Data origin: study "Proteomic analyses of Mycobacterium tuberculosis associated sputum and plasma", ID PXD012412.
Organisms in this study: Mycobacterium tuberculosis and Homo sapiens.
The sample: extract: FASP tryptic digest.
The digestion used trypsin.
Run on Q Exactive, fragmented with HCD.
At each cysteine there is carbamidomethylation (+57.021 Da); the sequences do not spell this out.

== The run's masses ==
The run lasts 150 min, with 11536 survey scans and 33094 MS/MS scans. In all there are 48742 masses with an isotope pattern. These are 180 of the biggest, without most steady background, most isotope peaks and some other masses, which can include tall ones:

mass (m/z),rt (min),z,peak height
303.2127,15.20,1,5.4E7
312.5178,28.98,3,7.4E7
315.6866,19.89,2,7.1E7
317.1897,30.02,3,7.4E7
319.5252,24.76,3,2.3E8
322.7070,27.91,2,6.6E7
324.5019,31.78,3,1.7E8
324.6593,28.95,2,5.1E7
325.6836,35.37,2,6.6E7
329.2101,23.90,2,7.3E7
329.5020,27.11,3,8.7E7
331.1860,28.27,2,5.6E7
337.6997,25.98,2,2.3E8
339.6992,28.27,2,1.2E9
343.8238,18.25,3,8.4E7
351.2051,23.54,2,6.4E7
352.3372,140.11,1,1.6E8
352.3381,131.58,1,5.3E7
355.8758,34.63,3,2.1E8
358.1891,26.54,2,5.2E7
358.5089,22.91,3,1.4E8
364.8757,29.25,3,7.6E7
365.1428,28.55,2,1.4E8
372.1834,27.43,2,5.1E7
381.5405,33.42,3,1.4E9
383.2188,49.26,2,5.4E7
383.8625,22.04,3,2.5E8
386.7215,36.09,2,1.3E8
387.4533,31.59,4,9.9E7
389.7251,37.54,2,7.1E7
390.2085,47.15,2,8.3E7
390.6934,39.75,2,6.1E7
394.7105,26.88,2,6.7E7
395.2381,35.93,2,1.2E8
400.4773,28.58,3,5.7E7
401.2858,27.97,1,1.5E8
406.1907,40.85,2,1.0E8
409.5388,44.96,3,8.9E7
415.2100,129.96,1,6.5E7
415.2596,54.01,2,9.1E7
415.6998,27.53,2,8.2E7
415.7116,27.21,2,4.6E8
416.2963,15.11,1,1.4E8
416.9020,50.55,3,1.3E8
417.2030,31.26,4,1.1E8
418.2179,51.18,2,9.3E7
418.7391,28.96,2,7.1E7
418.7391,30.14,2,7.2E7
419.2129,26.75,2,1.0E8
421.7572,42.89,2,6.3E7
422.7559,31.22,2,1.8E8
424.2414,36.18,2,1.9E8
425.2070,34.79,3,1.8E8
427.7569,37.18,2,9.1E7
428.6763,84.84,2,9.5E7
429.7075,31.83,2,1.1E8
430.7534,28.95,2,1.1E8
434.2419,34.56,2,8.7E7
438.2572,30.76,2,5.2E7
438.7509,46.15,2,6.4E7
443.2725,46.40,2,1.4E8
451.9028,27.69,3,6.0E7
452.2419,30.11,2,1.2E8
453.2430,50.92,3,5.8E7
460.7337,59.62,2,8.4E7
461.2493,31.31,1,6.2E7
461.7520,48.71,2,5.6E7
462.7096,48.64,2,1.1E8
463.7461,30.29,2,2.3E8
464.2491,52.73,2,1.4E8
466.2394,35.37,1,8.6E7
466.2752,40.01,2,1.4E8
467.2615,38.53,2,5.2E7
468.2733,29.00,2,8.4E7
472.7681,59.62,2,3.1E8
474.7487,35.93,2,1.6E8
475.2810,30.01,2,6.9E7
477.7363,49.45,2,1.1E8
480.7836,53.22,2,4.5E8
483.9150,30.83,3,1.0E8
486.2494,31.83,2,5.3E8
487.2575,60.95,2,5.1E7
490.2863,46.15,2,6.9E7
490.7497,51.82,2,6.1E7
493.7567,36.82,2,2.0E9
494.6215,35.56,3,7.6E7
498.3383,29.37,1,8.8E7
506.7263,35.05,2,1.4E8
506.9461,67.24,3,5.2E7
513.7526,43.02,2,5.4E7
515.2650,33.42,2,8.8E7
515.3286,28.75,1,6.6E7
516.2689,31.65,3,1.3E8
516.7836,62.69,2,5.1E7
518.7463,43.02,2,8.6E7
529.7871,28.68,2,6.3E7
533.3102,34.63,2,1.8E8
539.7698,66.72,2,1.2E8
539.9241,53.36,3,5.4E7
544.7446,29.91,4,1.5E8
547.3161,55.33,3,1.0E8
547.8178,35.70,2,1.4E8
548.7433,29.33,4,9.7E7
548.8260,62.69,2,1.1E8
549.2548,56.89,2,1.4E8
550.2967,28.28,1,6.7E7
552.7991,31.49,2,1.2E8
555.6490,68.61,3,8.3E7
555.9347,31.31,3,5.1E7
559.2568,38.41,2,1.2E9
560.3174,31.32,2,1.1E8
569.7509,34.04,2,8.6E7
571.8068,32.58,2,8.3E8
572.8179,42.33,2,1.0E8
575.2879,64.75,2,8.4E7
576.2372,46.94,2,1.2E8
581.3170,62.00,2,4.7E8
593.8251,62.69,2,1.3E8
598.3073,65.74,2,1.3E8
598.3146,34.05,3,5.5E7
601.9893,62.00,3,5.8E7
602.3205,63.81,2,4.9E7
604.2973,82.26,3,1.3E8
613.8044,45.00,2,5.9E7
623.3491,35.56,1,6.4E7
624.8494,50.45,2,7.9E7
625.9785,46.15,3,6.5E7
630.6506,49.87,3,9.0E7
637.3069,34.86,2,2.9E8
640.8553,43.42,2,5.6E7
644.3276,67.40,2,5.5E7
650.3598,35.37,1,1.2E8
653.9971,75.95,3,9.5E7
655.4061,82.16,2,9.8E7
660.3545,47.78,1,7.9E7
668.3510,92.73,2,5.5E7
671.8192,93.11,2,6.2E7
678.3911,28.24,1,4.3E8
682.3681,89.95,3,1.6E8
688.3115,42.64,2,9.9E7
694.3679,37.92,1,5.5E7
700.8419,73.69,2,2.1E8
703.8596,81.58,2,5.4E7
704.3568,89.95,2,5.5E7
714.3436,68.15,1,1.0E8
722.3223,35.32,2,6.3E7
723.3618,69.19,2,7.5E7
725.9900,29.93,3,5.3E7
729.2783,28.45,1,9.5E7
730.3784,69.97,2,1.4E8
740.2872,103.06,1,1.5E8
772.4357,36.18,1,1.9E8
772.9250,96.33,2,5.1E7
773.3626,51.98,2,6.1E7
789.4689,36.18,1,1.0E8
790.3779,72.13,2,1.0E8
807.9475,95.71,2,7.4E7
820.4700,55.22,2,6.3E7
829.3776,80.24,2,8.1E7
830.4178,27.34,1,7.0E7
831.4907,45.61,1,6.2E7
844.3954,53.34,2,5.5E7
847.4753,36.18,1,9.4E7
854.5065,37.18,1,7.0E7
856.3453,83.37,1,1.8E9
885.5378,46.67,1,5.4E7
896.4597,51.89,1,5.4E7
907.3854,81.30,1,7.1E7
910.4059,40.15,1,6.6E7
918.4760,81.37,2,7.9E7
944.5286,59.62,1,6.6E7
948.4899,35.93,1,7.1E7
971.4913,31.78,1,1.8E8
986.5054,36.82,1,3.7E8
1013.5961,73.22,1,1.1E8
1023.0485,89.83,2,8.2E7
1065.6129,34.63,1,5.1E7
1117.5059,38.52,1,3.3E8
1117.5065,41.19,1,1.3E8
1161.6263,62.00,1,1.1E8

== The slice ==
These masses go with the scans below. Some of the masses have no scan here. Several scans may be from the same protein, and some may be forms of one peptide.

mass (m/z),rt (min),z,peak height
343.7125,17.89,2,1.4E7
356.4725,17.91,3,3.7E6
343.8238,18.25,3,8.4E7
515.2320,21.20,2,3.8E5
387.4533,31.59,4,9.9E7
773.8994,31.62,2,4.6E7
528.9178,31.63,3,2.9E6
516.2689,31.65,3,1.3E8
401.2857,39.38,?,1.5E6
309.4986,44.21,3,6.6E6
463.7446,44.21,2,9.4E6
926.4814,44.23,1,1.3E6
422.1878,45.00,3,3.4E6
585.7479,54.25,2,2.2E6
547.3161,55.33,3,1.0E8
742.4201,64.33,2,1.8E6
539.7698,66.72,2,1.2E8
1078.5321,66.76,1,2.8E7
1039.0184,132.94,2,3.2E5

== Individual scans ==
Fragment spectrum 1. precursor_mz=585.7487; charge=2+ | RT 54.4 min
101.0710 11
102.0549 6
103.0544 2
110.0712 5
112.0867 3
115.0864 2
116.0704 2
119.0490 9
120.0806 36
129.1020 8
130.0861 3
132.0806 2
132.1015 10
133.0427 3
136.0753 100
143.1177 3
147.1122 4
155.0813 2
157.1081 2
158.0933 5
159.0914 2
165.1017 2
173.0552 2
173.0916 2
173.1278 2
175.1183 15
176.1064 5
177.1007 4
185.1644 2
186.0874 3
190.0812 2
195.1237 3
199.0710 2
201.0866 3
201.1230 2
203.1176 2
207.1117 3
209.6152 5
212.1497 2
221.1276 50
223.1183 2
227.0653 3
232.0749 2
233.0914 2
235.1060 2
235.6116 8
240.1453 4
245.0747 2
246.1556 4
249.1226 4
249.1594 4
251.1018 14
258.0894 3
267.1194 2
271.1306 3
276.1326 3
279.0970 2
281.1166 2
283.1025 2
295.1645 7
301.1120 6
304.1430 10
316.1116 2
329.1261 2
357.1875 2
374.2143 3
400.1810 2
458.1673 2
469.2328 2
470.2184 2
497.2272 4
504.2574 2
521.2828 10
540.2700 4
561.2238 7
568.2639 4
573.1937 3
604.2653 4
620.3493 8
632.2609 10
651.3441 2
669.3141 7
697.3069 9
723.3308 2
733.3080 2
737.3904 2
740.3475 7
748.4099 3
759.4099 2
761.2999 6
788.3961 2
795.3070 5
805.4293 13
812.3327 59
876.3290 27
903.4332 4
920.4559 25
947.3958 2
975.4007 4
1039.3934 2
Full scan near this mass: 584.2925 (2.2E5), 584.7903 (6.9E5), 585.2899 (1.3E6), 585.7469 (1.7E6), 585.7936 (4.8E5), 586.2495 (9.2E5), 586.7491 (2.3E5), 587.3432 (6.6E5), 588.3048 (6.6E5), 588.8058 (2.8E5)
Ion assignments:
| m/z | ion |
|---|---|
| 132.1015 | y1+ +L |
| 295.1645 | y2+ +Y |
| 304.1430 | b2+ +RM(ox) |
| 561.2238 | b4+ +PC |
| 281.1166 | b4++ |
| 632.2609 | b5+ +A |
| 761.2999 | b6+ +E |
| 876.3290 | b7+ +D |
| 1039.3934 | b8+ +Y |
| 240.1453 | b2-CH4SO+ |
| 497.2272 | b4-CH4SO+ |
| 568.2639 | b5-CH4SO+ |
| 697.3069 | b6-CH4SO+ |
| 812.3327 | b7-CH4SO+ |
| 975.4007 | b8-CH4SO+ |
| 604.2653 | a5+ |
| 733.3080 | a6+ |
| 316.1116 | internal AED |
| 329.1261 | internal PCA |
| 458.1673 | internal PCAE |
| 573.1937 | internal PCAED |
| 102.0549 | immonium E |
| 112.0867 | immonium R-NH3 |
| 133.0427 | immonium C(cam) |
| 136.0753 | immonium Y |
Potential peptides:
1. RM(ox)PCAEDYL (prob. 0.99)
Source protein: Albumin (ALB, P02768)

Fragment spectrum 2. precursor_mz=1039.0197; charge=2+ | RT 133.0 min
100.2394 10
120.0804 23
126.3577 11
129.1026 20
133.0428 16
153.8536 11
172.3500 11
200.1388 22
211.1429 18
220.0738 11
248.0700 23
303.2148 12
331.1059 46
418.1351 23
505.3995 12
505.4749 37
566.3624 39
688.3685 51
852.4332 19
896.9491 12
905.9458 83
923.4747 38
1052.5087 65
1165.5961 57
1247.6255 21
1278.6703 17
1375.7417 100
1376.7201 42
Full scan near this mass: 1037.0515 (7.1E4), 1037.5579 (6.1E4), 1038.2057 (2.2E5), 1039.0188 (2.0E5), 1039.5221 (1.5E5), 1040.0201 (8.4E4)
Ion assignments: nothing assigned
Potential peptides: no reliable match

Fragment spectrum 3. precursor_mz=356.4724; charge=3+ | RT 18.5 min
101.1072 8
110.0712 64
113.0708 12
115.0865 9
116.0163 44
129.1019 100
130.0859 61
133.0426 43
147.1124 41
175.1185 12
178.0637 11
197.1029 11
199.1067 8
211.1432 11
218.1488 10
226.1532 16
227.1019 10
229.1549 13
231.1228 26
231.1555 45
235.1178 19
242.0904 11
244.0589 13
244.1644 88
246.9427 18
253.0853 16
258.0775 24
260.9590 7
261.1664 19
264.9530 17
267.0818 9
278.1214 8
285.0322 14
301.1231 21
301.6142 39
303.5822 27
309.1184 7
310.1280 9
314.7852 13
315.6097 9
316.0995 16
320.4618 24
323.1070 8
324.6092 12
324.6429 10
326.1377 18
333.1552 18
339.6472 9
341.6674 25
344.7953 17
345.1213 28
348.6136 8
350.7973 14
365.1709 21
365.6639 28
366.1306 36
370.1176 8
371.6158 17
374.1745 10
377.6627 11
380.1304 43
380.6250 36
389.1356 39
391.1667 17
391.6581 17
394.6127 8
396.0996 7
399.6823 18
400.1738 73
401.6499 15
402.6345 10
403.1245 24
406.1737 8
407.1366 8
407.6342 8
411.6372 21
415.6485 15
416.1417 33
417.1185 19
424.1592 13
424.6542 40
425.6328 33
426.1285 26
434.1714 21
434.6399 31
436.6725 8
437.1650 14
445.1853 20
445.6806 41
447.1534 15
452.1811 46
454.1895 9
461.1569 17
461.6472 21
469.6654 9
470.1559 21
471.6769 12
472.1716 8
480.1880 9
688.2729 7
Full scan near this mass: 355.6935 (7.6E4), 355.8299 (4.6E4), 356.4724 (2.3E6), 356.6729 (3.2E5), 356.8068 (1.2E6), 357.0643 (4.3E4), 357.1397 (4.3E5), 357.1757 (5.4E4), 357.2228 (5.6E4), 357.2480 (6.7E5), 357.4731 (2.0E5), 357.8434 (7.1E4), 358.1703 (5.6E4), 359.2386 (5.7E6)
Ion assignments:
| m/z | ion |
|---|---|
| 147.1124 | y1+ +K |
| 218.1488 | y2+ +A |
| 310.1280 | y5++ +HPE(ca) |
| 374.1745 | y6++ +K |
| 454.1895 | y7++ +C |
| 425.6328 | b6++ |
| 461.1569 | b7++ +A |
| 129.1019 | y1-H2O+ |
| 130.0859 | y1-NH3+ |
| 301.1231 | y5-H2O++ |
| 301.6142 | y5-NH3++ |
| 365.1709 | y6-H2O++ |
| 365.6639 | y6-NH3++ |
| 445.1853 | y7-H2O++ |
| 445.6806 | y7-NH3++ |
| 417.1185 | b6-NH3++ |
| 133.0426 | a1+ |
| 350.7973 | p-NH3+++ |
| 101.1072 | immonium K |
| 110.0712 | immonium H |
Potential peptides:
1. CCKHPEAK plus a calcium ion in place of two protons (+37.947 Da), site not determined (prob. 0.90)
Source protein: Albumin (ALB, P02768)

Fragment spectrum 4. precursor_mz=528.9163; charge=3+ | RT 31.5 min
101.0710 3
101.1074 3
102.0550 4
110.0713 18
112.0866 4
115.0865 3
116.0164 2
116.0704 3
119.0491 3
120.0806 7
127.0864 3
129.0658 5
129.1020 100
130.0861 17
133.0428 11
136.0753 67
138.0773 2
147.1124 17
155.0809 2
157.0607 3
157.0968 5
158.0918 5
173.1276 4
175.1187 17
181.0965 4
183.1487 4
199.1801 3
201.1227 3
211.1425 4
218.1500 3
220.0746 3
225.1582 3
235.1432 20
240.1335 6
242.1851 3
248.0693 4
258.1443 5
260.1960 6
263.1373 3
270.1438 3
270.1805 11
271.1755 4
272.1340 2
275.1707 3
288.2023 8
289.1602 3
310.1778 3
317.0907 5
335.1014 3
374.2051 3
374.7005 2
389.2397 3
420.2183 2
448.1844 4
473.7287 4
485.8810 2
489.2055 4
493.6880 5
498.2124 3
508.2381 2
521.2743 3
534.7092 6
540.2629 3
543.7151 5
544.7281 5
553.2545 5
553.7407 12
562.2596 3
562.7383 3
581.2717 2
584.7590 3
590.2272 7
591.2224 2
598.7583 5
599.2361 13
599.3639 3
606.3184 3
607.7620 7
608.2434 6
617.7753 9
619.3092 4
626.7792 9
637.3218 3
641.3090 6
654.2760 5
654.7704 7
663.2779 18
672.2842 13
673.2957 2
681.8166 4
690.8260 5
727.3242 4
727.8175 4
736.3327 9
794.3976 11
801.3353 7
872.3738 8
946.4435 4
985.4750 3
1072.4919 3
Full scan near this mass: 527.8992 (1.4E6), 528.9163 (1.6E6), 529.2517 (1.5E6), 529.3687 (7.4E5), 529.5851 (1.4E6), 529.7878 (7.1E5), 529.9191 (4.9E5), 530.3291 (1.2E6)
Ion assignments:
| m/z | ion |
|---|---|
| 147.1124 | y1+ +K |
| 389.2397 | y3+ +LE |
| 607.7620 | y9++ |
| 672.2842 | y10++ +E |
| 736.3327 | y11++ +K |
| 242.1851 | b2+ +LK |
| 493.6880 | b7++ |
| 598.7583 | b9++ +PL |
| 129.1020 | y1-H2O+ |
| 130.0861 | y1-NH3+ |
| 258.1443 | y2-H2O+ |
| 663.2779 | y10-H2O++ |
| 727.3242 | y11-H2O++ |
| 727.8175 | y11-NH3++ |
| 225.1582 | b2-NH3+ |
| 101.1074 | immonium K |
| 102.0550 | immonium E |
| 133.0428 | immonium C(cam) |
Potential peptides:
1. LKECCEKPLLEK with a calcium ion in place of two protons (+37.947 Da); the site is not settled (prob. 0.90)
Source protein: Albumin (ALB, P02768)

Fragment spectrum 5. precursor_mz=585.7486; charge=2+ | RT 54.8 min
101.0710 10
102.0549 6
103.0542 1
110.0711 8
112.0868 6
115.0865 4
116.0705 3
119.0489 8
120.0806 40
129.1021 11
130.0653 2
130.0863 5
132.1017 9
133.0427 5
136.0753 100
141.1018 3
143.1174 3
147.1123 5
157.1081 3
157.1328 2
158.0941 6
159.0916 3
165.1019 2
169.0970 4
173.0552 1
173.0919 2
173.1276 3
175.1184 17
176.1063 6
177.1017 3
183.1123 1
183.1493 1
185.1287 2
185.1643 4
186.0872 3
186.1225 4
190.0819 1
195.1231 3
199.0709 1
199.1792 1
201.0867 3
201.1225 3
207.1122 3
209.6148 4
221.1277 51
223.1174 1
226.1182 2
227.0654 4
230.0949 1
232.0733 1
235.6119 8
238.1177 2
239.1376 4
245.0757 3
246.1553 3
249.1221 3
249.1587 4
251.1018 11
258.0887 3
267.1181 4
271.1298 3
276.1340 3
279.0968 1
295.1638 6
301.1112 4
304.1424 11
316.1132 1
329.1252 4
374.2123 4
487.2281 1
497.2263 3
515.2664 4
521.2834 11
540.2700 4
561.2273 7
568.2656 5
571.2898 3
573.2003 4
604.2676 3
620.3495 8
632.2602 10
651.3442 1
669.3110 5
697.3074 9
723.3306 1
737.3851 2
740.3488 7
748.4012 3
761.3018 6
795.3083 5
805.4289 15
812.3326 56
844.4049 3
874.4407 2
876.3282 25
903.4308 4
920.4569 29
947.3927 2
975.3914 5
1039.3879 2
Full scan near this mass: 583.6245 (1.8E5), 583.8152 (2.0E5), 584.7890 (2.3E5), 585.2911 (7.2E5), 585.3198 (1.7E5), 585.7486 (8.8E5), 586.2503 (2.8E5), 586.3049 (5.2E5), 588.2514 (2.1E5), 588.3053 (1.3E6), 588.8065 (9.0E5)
Same precursor as scan 1 and at about the same time. Shared peaks include scan 1's b2+, b4+, b5+, b6+, b7+, b8+, y1+ and y2+.
Ion assignments:
| m/z | ion |
|---|---|
| 132.1017 | y1+ +L |
| 295.1638 | y2+ +Y |
| 304.1424 | b2+ +RM(ox) |
| 561.2273 | b4+ +PC |
| 632.2602 | b5+ +A |
| 761.3018 | b6+ +E |
| 876.3282 | b7+ +D |
| 1039.3879 | b8+ +Y |
| 497.2263 | b4-CH4SO+ |
| 568.2656 | b5-CH4SO+ |
| 697.3074 | b6-CH4SO+ |
| 812.3326 | b7-CH4SO+ |
| 975.3914 | b8-CH4SO+ |
| 604.2676 | a5+ |
| 316.1132 | internal AED |
| 329.1252 | internal PCA |
| 102.0549 | immonium E |
| 112.0868 | immonium R-NH3 |
| 133.0427 | immonium C(cam) |
| 136.0753 | immonium Y |
Potential peptides:
1. RM(ox)PCAEDYL (prob. 0.65)
Source protein: Albumin (ALB, P02768), if the peptide is right

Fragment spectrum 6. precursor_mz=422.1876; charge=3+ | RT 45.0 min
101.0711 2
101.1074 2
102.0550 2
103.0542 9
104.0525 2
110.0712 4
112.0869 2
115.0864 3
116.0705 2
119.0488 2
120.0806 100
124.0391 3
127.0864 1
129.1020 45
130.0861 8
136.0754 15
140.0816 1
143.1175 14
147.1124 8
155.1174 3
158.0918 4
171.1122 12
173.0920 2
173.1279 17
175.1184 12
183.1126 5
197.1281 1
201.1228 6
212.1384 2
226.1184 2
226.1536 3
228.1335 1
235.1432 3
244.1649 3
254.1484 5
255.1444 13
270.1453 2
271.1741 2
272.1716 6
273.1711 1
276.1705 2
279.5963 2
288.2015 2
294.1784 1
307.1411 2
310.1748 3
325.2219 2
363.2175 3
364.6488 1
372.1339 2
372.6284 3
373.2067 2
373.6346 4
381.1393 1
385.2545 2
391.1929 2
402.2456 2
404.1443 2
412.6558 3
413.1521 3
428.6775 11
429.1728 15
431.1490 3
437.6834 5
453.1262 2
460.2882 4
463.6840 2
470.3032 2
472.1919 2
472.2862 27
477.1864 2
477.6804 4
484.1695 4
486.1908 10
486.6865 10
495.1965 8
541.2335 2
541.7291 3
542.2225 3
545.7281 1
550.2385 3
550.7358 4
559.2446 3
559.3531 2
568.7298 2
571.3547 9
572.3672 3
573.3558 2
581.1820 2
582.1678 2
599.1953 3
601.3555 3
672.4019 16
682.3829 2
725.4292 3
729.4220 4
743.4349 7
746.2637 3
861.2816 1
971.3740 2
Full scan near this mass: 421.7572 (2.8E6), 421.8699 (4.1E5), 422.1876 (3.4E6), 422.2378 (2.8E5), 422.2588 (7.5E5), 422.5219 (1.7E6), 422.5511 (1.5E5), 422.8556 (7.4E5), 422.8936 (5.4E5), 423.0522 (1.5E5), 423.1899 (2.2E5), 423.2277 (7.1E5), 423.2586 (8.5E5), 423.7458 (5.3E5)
Ion assignments:
| m/z | ion |
|---|---|
| 147.1124 | y1+ +K |
| 294.1784 | y2+ +F |
| 381.1393 | y6++ |
| 437.6834 | y7++ +L |
| 495.1965 | y8++ +D |
| 559.2446 | y9++ +K |
| 276.1705 | b2+ +FK |
| 391.1929 | b3+ +D |
| 364.6488 | b6++ +LGE(ca) |
| 429.1728 | b7++ +E |
| 971.3740 | b8+ +N |
| 486.1908 | b8++ |
| 129.1020 | y1-H2O+ |
| 130.0861 | y1-NH3+ |
| 372.1339 | y6-H2O++ |
| 372.6284 | y6-NH3++ |
| 428.6775 | y7-H2O++ |
| 486.6865 | y8-NH3++ |
| 550.2385 | y9-H2O++ |
| 550.7358 | y9-NH3++ |
| 477.1864 | b8-H2O++ |
| 477.6804 | b8-NH3++ |
| 453.1262 | internal DLGE(ca) |
| 101.1074 | immonium K |
| 102.0550 | immonium E |
| 120.0806 | immonium F |
Potential peptides:
1. FKDLGEENFK with a calcium ion in place of two protons (+37.947 Da); the site is not settled (prob. 0.90)
Source protein: Albumin (ALB, P02768)

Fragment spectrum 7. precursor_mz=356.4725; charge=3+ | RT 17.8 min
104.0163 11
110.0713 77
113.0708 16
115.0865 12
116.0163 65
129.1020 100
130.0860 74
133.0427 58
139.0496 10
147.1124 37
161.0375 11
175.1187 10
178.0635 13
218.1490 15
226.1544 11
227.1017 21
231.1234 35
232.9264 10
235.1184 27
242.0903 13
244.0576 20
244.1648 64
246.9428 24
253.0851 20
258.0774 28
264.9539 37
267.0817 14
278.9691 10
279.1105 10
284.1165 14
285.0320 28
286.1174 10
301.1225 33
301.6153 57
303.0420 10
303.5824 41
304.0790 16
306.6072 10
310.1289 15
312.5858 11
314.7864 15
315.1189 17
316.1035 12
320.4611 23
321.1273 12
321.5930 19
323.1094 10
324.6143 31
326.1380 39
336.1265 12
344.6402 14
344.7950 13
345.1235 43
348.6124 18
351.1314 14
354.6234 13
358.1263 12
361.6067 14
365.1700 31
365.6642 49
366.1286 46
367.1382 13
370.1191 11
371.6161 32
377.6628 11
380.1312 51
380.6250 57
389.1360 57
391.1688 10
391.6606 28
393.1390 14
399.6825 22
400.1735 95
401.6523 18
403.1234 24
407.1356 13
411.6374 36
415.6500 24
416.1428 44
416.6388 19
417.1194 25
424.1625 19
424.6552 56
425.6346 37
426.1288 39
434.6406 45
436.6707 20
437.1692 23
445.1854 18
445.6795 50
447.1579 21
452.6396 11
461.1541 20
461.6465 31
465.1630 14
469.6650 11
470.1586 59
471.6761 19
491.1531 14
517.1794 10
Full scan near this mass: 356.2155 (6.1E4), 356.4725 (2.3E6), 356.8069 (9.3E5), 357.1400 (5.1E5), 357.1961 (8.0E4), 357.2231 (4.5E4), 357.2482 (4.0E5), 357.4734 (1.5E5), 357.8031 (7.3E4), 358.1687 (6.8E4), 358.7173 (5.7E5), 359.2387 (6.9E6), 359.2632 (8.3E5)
Same neutral mass and time as scan 3, whose b6++, b7++, y2+ and y5++ recur. So this is probably the same peptide, though this scan can't settle it alone.
Ion assignments: nothing assigned
Potential peptides: no peptide assigned

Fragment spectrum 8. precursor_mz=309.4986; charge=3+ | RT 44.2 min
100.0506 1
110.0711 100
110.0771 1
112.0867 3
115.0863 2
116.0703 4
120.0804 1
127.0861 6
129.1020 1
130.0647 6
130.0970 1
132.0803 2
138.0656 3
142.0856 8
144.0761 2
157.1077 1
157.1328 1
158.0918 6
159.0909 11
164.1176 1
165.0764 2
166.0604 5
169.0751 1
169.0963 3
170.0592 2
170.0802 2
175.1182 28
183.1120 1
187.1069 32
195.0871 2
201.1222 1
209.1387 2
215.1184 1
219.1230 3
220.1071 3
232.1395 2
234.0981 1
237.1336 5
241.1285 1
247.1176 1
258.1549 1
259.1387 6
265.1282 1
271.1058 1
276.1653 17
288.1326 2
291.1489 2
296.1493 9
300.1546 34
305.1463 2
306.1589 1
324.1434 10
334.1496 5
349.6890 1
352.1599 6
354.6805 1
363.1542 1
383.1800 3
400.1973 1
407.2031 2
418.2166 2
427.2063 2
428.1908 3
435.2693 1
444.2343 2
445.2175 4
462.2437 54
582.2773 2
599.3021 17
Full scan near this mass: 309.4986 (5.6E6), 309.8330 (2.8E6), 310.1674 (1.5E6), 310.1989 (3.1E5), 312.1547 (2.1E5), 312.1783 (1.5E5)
Ion assignments:
| m/z | ion |
|---|---|
| 175.1182 | y1+ +R |
| 276.1653 | y2+ +T |
| 462.2437 | y3+ +W |
| 599.3021 | y4+ +H |
| 300.1546 | y4++ |
| 349.6890 | y5++ +V |
| 407.2031 | y6++ +D |
| 157.1077 | y1-H2O+ |
| 158.0918 | y1-NH3+ |
| 258.1549 | y2-H2O+ |
| 259.1387 | y2-NH3+ |
| 444.2343 | y3-H2O+ |
| 445.2175 | y3-NH3+ |
| 582.2773 | y4-NH3+ |
| 291.1489 | y4-H2O++ |
| 201.1222 | a2+ |
| 209.1387 | internal VH-CO |
| 237.1336 | internal VH |
| 288.1326 | internal WT |
| 296.1493 | internal HW-CO |
| 324.1434 | internal HW |
| 352.1599 | internal DVH |
| 110.0711 | immonium H |
| 112.0867 | immonium R-NH3 |
| 159.0909 | immonium W |
Potential peptides:
1. IDVHWTR (prob. 0.99)
Source protein: Zinc-alpha-2-glycoprotein (AZGP1, P25311)

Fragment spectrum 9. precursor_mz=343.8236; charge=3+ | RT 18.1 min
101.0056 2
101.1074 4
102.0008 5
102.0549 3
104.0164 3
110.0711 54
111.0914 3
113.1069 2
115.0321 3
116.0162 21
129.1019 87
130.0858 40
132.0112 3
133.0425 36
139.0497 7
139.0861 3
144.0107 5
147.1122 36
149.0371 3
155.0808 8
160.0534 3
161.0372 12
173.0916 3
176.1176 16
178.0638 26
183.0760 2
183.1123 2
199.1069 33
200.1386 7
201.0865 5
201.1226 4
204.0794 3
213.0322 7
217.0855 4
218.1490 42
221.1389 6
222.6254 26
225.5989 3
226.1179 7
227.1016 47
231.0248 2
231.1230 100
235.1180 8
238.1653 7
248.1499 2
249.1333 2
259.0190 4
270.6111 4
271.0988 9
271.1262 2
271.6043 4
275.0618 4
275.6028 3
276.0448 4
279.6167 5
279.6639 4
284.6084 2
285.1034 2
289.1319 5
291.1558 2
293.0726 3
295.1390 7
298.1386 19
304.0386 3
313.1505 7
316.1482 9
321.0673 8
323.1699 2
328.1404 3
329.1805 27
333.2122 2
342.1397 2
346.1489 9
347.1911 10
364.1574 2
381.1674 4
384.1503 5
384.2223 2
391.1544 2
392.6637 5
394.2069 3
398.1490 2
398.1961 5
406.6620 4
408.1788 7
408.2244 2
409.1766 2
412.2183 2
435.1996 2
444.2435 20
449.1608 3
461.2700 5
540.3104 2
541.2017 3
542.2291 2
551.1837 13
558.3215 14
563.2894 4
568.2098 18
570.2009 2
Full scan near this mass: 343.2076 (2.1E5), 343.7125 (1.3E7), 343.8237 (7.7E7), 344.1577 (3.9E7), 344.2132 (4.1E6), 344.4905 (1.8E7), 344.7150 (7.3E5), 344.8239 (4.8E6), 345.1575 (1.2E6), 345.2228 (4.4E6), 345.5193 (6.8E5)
Relative to scan 3, the neutral mass is about 37.95 Da lighter. Recurring here: scan 3's y1+ and y2+. Moved by the same mass, divided by the ion's charge: that scan's b6++ to 406.6620, y5++ to 291.1558.
Ion assignments:
| m/z | ion |
|---|---|
| 147.1122 | y1+ +K |
| 218.1490 | y2+ +A |
| 347.1911 | y3+ +E |
| 444.2435 | y4+ +P |
| 222.6254 | y4++ |
| 291.1558 | y5++ +H |
| 321.0673 | b2+ +CC |
| 449.1608 | b3+ +K |
| 342.1397 | b5++ +HP |
| 406.6620 | b6++ +E |
| 129.1019 | y1-H2O+ |
| 130.0858 | y1-NH3+ |
| 200.1386 | y2-H2O+ |
| 201.1226 | y2-NH3+ |
| 329.1805 | y3-H2O+ |
| 563.2894 | y5-H2O+ |
| 568.2098 | b4-H2O+ |
| 284.6084 | b4-H2O++ |
| 285.1034 | b4-NH3++ |
| 398.1490 | b6-NH3++ |
| 133.0425 | a1+ |
| 293.0726 | a2+ |
| 298.1386 | internal PEA |
| 346.1489 | internal HPE-H2O |
| 364.1574 | internal HPE |
| 435.1996 | internal HPEA |
| 101.1074 | immonium K |
| 102.0549 | immonium E |
| 110.0711 | immonium H |
Potential peptides:
1. CCKHPEAK (prob. 0.99)
Source protein: Albumin (ALB, P02768)

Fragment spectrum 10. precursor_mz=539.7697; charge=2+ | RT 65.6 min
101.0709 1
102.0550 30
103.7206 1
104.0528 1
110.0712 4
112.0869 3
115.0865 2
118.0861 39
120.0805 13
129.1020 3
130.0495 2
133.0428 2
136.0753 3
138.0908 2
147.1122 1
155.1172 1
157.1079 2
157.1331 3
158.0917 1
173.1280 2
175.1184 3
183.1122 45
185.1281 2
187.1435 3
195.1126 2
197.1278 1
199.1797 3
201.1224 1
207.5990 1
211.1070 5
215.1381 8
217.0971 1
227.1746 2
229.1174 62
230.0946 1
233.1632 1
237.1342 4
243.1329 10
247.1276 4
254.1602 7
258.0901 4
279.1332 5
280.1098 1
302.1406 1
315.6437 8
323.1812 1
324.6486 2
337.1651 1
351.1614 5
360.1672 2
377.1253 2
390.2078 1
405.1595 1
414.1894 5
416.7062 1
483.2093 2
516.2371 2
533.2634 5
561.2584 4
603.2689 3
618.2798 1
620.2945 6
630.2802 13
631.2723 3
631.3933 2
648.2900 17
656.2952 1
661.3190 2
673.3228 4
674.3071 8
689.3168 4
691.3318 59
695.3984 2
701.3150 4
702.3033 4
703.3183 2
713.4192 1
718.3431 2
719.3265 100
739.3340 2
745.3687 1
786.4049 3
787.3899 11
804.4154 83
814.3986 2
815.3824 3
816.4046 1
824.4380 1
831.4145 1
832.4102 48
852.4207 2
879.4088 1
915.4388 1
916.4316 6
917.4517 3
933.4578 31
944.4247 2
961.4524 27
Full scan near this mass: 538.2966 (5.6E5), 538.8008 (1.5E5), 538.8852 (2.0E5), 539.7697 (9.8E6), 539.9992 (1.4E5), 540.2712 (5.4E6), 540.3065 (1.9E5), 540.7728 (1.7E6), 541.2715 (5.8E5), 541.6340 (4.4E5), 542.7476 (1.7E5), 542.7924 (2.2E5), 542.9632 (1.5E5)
Ion assignments:
| m/z | ion |
|---|---|
| 118.0861 | y1+ +V |
| 247.1276 | y2+ +E |
| 254.1602 | b2+ +RP |
| 414.1894 | b3+ +C |
| 561.2584 | b4+ +F |
| 648.2900 | b5+ +S |
| 324.6486 | b5++ |
| 719.3265 | b6+ +A |
| 360.1672 | b6++ |
| 832.4102 | b7+ +L |
| 416.7062 | b7++ |
| 961.4524 | b8+ +E |
| 229.1174 | y2-H2O+ |
| 237.1342 | b2-NH3+ |
| 630.2802 | b5-H2O+ |
| 315.6437 | b5-H2O++ |
| 701.3150 | b6-H2O+ |
| 702.3033 | b6-NH3+ |
| 351.1614 | b6-H2O++ |
| 814.3986 | b7-H2O+ |
| 815.3824 | b7-NH3+ |
| 944.4247 | b8-NH3+ |
| 533.2634 | a4+ |
| 620.2945 | a5+ |
| 691.3318 | a6+ |
| 804.4154 | a7+ |
| 933.4578 | a8+ |
| 157.1331 | internal AL-CO |
| 185.1281 | internal AL |
| 215.1381 | internal LE-CO |
| 230.0946 | internal PC-CO |
| 243.1329 | internal LE |
| 258.0901 | internal PC |
| 405.1595 | internal PCF |
| 102.0550 | immonium E |
| 112.0869 | immonium R-NH3 |
| 120.0805 | immonium F |
| 133.0428 | immonium C(cam) |
Potential peptides:
1. RPCFSALEV (prob. 0.99)
Source protein: Albumin (ALB, P02768)

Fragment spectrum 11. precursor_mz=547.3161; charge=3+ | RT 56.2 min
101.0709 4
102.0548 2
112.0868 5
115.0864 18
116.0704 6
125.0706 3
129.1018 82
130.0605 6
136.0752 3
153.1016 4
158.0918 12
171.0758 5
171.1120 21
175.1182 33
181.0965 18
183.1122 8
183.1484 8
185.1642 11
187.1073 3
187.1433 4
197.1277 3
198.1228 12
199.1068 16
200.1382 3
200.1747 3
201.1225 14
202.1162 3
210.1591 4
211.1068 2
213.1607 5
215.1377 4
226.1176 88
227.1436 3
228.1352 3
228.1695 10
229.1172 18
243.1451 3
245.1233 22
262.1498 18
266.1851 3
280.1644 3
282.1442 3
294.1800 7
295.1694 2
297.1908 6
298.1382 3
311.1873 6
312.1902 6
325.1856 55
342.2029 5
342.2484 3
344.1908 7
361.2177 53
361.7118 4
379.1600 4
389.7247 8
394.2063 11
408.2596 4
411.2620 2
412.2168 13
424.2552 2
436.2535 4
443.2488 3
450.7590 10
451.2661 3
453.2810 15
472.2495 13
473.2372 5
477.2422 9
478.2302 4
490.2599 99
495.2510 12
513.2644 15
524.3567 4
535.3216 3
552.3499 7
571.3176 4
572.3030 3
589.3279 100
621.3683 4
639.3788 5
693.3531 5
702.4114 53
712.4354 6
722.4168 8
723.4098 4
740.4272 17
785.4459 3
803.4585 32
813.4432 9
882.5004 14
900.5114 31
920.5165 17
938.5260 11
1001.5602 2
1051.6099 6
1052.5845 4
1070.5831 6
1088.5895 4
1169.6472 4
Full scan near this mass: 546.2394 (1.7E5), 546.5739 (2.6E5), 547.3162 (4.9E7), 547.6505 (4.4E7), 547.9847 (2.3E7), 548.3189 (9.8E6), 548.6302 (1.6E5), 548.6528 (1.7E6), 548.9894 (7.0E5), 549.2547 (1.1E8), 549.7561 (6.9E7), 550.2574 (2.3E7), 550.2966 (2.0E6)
Ion assignments:
| m/z | ion |
|---|---|
| 175.1182 | y1+ +R |
| 262.1498 | y2+ +S |
| 361.2177 | y3+ +V |
| 490.2599 | y4+ +E |
| 589.3279 | y5+ +V |
| 295.1694 | y5++ |
| 702.4114 | y6+ +L |
| 803.4585 | y7+ +T |
| 900.5114 | y8+ +P |
| 450.7590 | y8++ |
| 1001.5602 | y9+ +T |
| 1088.5895 | y10+ +S |
| 228.1695 | b2+ +KV |
| 453.2810 | b4+ +PQ |
| 227.1436 | b4++ |
| 552.3499 | b5+ +V |
| 639.3788 | b6+ +S |
| 740.4272 | b7+ +T |
| 938.5260 | b9+ +PT |
| 1051.6099 | b10+ +L |
| 158.0918 | y1-NH3+ |
| 245.1233 | y2-NH3+ |
| 344.1908 | y3-NH3+ |
| 472.2495 | y4-H2O+ |
| 473.2372 | y4-NH3+ |
| 571.3176 | y5-H2O+ |
| 572.3030 | y5-NH3+ |
| 785.4459 | y7-H2O+ |
| 882.5004 | y8-H2O+ |
| 1070.5831 | y10-H2O+ |
| 1169.6472 | y11-H2O+ |
| 210.1591 | b2-H2O+ |
| 436.2535 | b4-NH3+ |
| 535.3216 | b5-NH3+ |
| 621.3683 | b6-H2O+ |
| 311.1873 | b6-H2O++ |
| 722.4168 | b7-H2O+ |
| 361.7118 | b7-H2O++ |
| 920.5165 | b9-H2O+ |
| 200.1747 | a2+ |
| 524.3567 | a5+ |
| 712.4354 | a7+ |
| 171.1120 | internal TP-CO |
| 181.0965 | internal TP-H2O |
| 185.1642 | internal LV-CO |
| 187.1073 | internal VS |
| 187.1433 | internal TL-CO |
| 197.1277 | internal VP |
| 198.1228 | internal PQ-CO |
| 199.1068 | internal TP |
| 200.1382 | internal QV-CO |
| 201.1225 | internal VE-CO |
| 211.1068 | internal VE-H2O |
| 213.1607 | internal LV |
| 215.1377 | internal TL |
| 226.1176 | internal PQ |
| 228.1352 | internal QV |
| 229.1172 | internal VE |
| 294.1800 | internal PTL-H2O |
| 312.1902 | internal PTL |
| 325.1856 | internal VPQ |
| 342.2029 | internal LVE |
| 412.2168 | internal PQVS |
| 424.2552 | internal VPQV |
| 443.2488 | internal TLVE |
| 513.2644 | internal PQVST |
| 101.0709 | immonium Q |
| 102.0548 | immonium E |
| 112.0868 | immonium R-NH3 |
Potential peptides:
1. KVPQVSTPTLVEVSR (prob. 0.99)
Source protein: Albumin (ALB, P02768)

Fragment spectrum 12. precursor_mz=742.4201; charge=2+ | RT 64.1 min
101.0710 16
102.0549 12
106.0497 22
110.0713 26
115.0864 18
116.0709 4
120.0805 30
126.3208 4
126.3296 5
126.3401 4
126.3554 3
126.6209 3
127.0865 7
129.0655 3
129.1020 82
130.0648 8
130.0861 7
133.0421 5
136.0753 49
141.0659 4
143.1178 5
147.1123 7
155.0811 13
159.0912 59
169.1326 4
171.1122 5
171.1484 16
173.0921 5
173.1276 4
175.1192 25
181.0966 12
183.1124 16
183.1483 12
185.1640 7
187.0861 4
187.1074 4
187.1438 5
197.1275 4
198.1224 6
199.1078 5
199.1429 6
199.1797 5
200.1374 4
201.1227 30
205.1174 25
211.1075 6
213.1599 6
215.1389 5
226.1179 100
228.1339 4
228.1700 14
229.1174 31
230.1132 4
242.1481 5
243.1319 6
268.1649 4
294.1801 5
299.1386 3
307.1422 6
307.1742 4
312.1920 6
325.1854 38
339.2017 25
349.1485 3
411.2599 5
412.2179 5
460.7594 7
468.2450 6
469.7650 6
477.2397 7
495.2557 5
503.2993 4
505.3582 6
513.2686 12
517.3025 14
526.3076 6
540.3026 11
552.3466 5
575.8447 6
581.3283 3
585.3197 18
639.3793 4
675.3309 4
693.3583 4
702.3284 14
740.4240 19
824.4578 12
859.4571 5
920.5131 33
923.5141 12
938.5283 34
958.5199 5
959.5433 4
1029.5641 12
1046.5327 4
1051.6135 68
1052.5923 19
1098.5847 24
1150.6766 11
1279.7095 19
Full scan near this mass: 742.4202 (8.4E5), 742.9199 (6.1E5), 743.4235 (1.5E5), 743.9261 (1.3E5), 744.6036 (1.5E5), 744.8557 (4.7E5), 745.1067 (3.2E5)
Relative to scan 11, the neutral mass is about 156.10 Da lighter. The peaks in common include scan 11's b2+, b5+, b6+, b7+, b9+ and b10+. Moved by the same mass: that scan's y2+ to 106.0497 (y1+ here), y3+ to 205.1174 (y2+ here).
Ion assignments:
| m/z | ion |
|---|---|
| 106.0497 | y1+ +S |
| 205.1174 | y2+ +V |
| 228.1700 | b2+ +KV |
| 552.3466 | b5+ +PQV |
| 639.3793 | b6+ +S |
| 740.4240 | b7+ +T |
| 938.5283 | b9+ +PT |
| 469.7650 | b9++ |
| 1051.6135 | b10+ +L |
| 526.3076 | b10++ |
| 1150.6766 | b11+ +V |
| 575.8447 | b11++ |
| 1279.7095 | b12+ +E |
| 187.1074 | y2-H2O+ |
| 920.5131 | b9-H2O+ |
| 460.7594 | b9-H2O++ |
| 517.3025 | b10-H2O++ |
| 294.1801 | internal PTL-H2O |
| 312.1920 | internal PTL |
| 325.1854 | internal VPQ |
| 411.2599 | internal PTLV |
| 412.2179 | internal PQVS |
| 540.3026 | internal PTLVE |
| 101.0710 | immonium Q |
| 102.0549 | immonium E |
Potential peptides:
1. KVPQVSTPTLVEVS (prob. 0.99)
Source protein: Albumin (ALB, P02768)

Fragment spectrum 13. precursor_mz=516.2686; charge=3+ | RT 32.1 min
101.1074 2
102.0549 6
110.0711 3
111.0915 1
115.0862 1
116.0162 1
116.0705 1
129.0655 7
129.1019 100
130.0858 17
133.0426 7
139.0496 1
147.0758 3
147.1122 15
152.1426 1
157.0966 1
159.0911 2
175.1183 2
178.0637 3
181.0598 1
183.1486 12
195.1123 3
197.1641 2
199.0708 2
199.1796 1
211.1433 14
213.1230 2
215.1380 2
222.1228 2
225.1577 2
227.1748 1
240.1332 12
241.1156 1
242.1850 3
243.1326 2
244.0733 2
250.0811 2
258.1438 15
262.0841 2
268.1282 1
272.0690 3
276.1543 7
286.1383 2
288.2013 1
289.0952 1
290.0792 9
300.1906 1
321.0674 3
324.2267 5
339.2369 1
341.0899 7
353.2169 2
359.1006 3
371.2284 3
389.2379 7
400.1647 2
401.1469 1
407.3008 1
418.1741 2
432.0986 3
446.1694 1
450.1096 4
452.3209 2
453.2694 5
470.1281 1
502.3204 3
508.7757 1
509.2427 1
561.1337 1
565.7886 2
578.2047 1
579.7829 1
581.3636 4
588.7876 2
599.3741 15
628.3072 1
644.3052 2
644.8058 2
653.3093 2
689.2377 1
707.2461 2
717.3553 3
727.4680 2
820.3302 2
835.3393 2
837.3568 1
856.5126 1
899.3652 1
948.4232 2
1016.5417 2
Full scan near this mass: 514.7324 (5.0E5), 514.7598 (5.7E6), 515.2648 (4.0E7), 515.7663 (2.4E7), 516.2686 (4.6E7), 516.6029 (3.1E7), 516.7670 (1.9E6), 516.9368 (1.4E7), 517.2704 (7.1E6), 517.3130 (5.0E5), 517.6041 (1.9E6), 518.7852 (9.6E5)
Against scan 4, this peptide measures about 37.94 Da lighter. Shared peaks include that scan's b2+, y1+ and y3+. Moved by the same mass, divided by the ion's charge: that scan's b9++ to 579.7829, y9++ to 588.7876, y10++ to 653.3093, y11++ to 717.3553.
Ion assignments:
| m/z | ion |
|---|---|
| 147.1122 | y1+ +K |
| 276.1543 | y2+ +E |
| 389.2379 | y3+ +L |
| 502.3204 | y4+ +L |
| 599.3741 | y5+ +P |
| 300.1906 | y5++ |
| 727.4680 | y6+ +K |
| 856.5126 | y7+ +E |
| 1016.5417 | y8+ +C |
| 508.7757 | y8++ |
| 588.7876 | y9++ +C |
| 653.3093 | y10++ +E |
| 717.3553 | y11++ +K |
| 242.1850 | b2+ +LK |
| 371.2284 | b3+ +E |
| 820.3302 | b6+ +CCE |
| 948.4232 | b7+ +K |
| 579.7829 | b9++ +PL |
| 129.1019 | y1-H2O+ |
| 130.0858 | y1-NH3+ |
| 258.1438 | y2-H2O+ |
| 581.3636 | y5-H2O+ |
| 644.3052 | y10-H2O++ |
| 225.1577 | b2-NH3+ |
| 353.2169 | b3-H2O+ |
| 324.2267 | internal PLL |
| 339.2369 | internal KPL |
| 400.1647 | internal KEC-H2O |
| 418.1741 | internal KEC |
| 432.0986 | internal ECC-H2O |
| 450.1096 | internal ECC |
| 452.3209 | internal KPLL |
| 453.2694 | internal PLLE |
| 578.2047 | internal KECC |
| 101.1074 | immonium K |
| 102.0549 | immonium E |
| 133.0426 | immonium C(cam) |
| 644.8058 | y10-H2O++ M+1 |
Potential peptides:
1. LKECCEKPLLEK (prob. 0.99)
Source protein: Albumin (ALB, P02768)

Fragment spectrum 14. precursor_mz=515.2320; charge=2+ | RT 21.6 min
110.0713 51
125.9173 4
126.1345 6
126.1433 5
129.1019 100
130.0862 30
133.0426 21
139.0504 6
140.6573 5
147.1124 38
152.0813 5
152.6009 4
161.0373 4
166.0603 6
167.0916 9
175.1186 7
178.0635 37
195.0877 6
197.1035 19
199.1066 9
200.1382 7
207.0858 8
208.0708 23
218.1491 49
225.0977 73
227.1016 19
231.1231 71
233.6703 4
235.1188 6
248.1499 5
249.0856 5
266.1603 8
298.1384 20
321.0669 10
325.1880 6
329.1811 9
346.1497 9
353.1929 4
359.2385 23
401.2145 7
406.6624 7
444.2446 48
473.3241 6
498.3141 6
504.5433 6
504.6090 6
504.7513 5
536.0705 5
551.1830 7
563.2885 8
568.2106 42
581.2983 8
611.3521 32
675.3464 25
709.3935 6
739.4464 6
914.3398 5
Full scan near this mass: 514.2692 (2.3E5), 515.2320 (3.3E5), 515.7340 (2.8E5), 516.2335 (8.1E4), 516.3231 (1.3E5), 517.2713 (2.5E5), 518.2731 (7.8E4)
Same neutral mass as scan 9, at another charge, but 3 min later. Recurring here: scan 9's b2+, b6++, y1+, y2+ and y4+.
Ion assignments:
| m/z | ion |
|---|---|
| 147.1124 | y1+ +K |
| 218.1491 | y2+ +A |
| 444.2446 | y4+ +PE |
| 581.2983 | y5+ +H |
| 709.3935 | y6+ +K |
| 321.0669 | b2+ +CC |
| 406.6624 | b6++ |
| 129.1019 | y1-H2O+ |
| 130.0862 | y1-NH3+ |
| 200.1382 | y2-H2O+ |
| 329.1811 | y3-H2O+ |
| 563.2885 | y5-H2O+ |
| 568.2106 | b4-H2O+ |
| 133.0426 | a1+ |
| 298.1384 | internal PEA |
| 110.0713 | immonium H |
Potential peptides:
1. CCKHPEAK (prob. 0.99)
Source protein: Albumin (ALB, P02768)

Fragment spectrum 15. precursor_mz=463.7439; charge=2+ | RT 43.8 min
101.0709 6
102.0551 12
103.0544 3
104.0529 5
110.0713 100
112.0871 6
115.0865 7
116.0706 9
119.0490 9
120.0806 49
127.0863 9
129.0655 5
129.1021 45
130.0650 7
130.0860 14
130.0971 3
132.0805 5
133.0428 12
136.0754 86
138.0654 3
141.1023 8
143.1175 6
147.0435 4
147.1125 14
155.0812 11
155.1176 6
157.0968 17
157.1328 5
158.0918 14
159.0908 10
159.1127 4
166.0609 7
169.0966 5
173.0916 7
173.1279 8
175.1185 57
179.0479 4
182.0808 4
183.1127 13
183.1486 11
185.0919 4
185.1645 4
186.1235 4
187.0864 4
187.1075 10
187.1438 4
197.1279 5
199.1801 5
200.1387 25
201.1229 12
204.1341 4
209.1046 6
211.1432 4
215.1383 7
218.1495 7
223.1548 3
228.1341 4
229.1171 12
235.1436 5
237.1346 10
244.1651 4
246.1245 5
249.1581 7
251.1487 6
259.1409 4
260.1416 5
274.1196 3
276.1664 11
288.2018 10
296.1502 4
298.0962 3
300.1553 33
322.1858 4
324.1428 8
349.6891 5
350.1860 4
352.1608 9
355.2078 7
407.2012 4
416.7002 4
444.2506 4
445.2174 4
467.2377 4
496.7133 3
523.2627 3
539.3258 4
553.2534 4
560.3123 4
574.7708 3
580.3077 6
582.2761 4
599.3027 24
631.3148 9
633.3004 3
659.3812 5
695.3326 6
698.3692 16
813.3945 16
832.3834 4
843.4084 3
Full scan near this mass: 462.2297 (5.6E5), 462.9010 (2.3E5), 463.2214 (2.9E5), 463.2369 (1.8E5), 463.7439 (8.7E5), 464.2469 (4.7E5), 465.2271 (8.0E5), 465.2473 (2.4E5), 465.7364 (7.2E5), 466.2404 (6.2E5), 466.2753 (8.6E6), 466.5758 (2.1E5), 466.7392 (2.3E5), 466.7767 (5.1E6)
The same neutral mass as scan 8, at another charge and at about the same time. The peaks in common include that scan's y1+, y2+, y4+, y4++, y5++ and y6++.
Ion assignments:
| m/z | ion |
|---|---|
| 175.1185 | y1+ +R |
| 276.1664 | y2+ +T |
| 599.3027 | y4+ +HW |
| 300.1553 | y4++ |
| 698.3692 | y5+ +V |
| 349.6891 | y5++ |
| 813.3945 | y6+ +D |
| 407.2012 | y6++ |
| 229.1171 | b2+ +ID |
| 158.0918 | y1-NH3+ |
| 259.1409 | y2-NH3+ |
| 445.2174 | y3-NH3+ |
| 582.2761 | y4-NH3+ |
| 201.1229 | a2+ |
| 352.1608 | internal DVH |
| 110.0713 | immonium H |
| 112.0871 | immonium R-NH3 |
| 159.0908 | immonium W |
Potential peptides:
1. IDVHWTR (prob. 0.90)
Source protein: Zinc-alpha-2-glycoprotein (AZGP1, P25311)

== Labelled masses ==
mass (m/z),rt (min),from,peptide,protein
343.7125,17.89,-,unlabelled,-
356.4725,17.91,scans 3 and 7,"CCKHPEAK plus a calcium ion in place of two protons (+37.947 Da), site not determined",ALB
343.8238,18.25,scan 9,CCKHPEAK,ALB
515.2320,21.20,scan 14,CCKHPEAK,ALB
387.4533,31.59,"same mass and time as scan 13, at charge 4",LKECCEKPLLEK,ALB
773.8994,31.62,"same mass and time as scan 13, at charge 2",LKECCEKPLLEK,ALB
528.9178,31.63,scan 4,"LKECCEKPLLEK and a calcium ion in place of two protons (+37.947 Da), position not fixed by the fragments",ALB
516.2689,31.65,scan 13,LKECCEKPLLEK,ALB
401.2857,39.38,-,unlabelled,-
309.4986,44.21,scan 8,IDVHWTR,AZGP1
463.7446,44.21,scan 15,IDVHWTR,AZGP1
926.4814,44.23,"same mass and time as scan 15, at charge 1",IDVHWTR,AZGP1
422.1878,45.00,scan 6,"FKDLGEENFK and a calcium ion in place of two protons (+37.947 Da), position not fixed by the fragments",ALB
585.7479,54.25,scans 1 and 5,RM(ox)PCAEDYL,ALB
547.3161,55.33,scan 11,KVPQVSTPTLVEVSR,ALB
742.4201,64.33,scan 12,KVPQVSTPTLVEVS,ALB
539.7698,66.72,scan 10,RPCFSALEV,ALB
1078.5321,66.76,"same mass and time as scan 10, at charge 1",RPCFSALEV,ALB
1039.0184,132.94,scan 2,unlabelled,-

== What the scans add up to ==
- Scans 1, 3, 4, 6, 9, 10, 11, 12, 13 and 14: 7 peptides of Albumin (ALB, P02768). These scans cover residues 35-44, 299-310, 438-452, 461-477 and 509-517 of its 609 residues. Scan 5 may belong here too.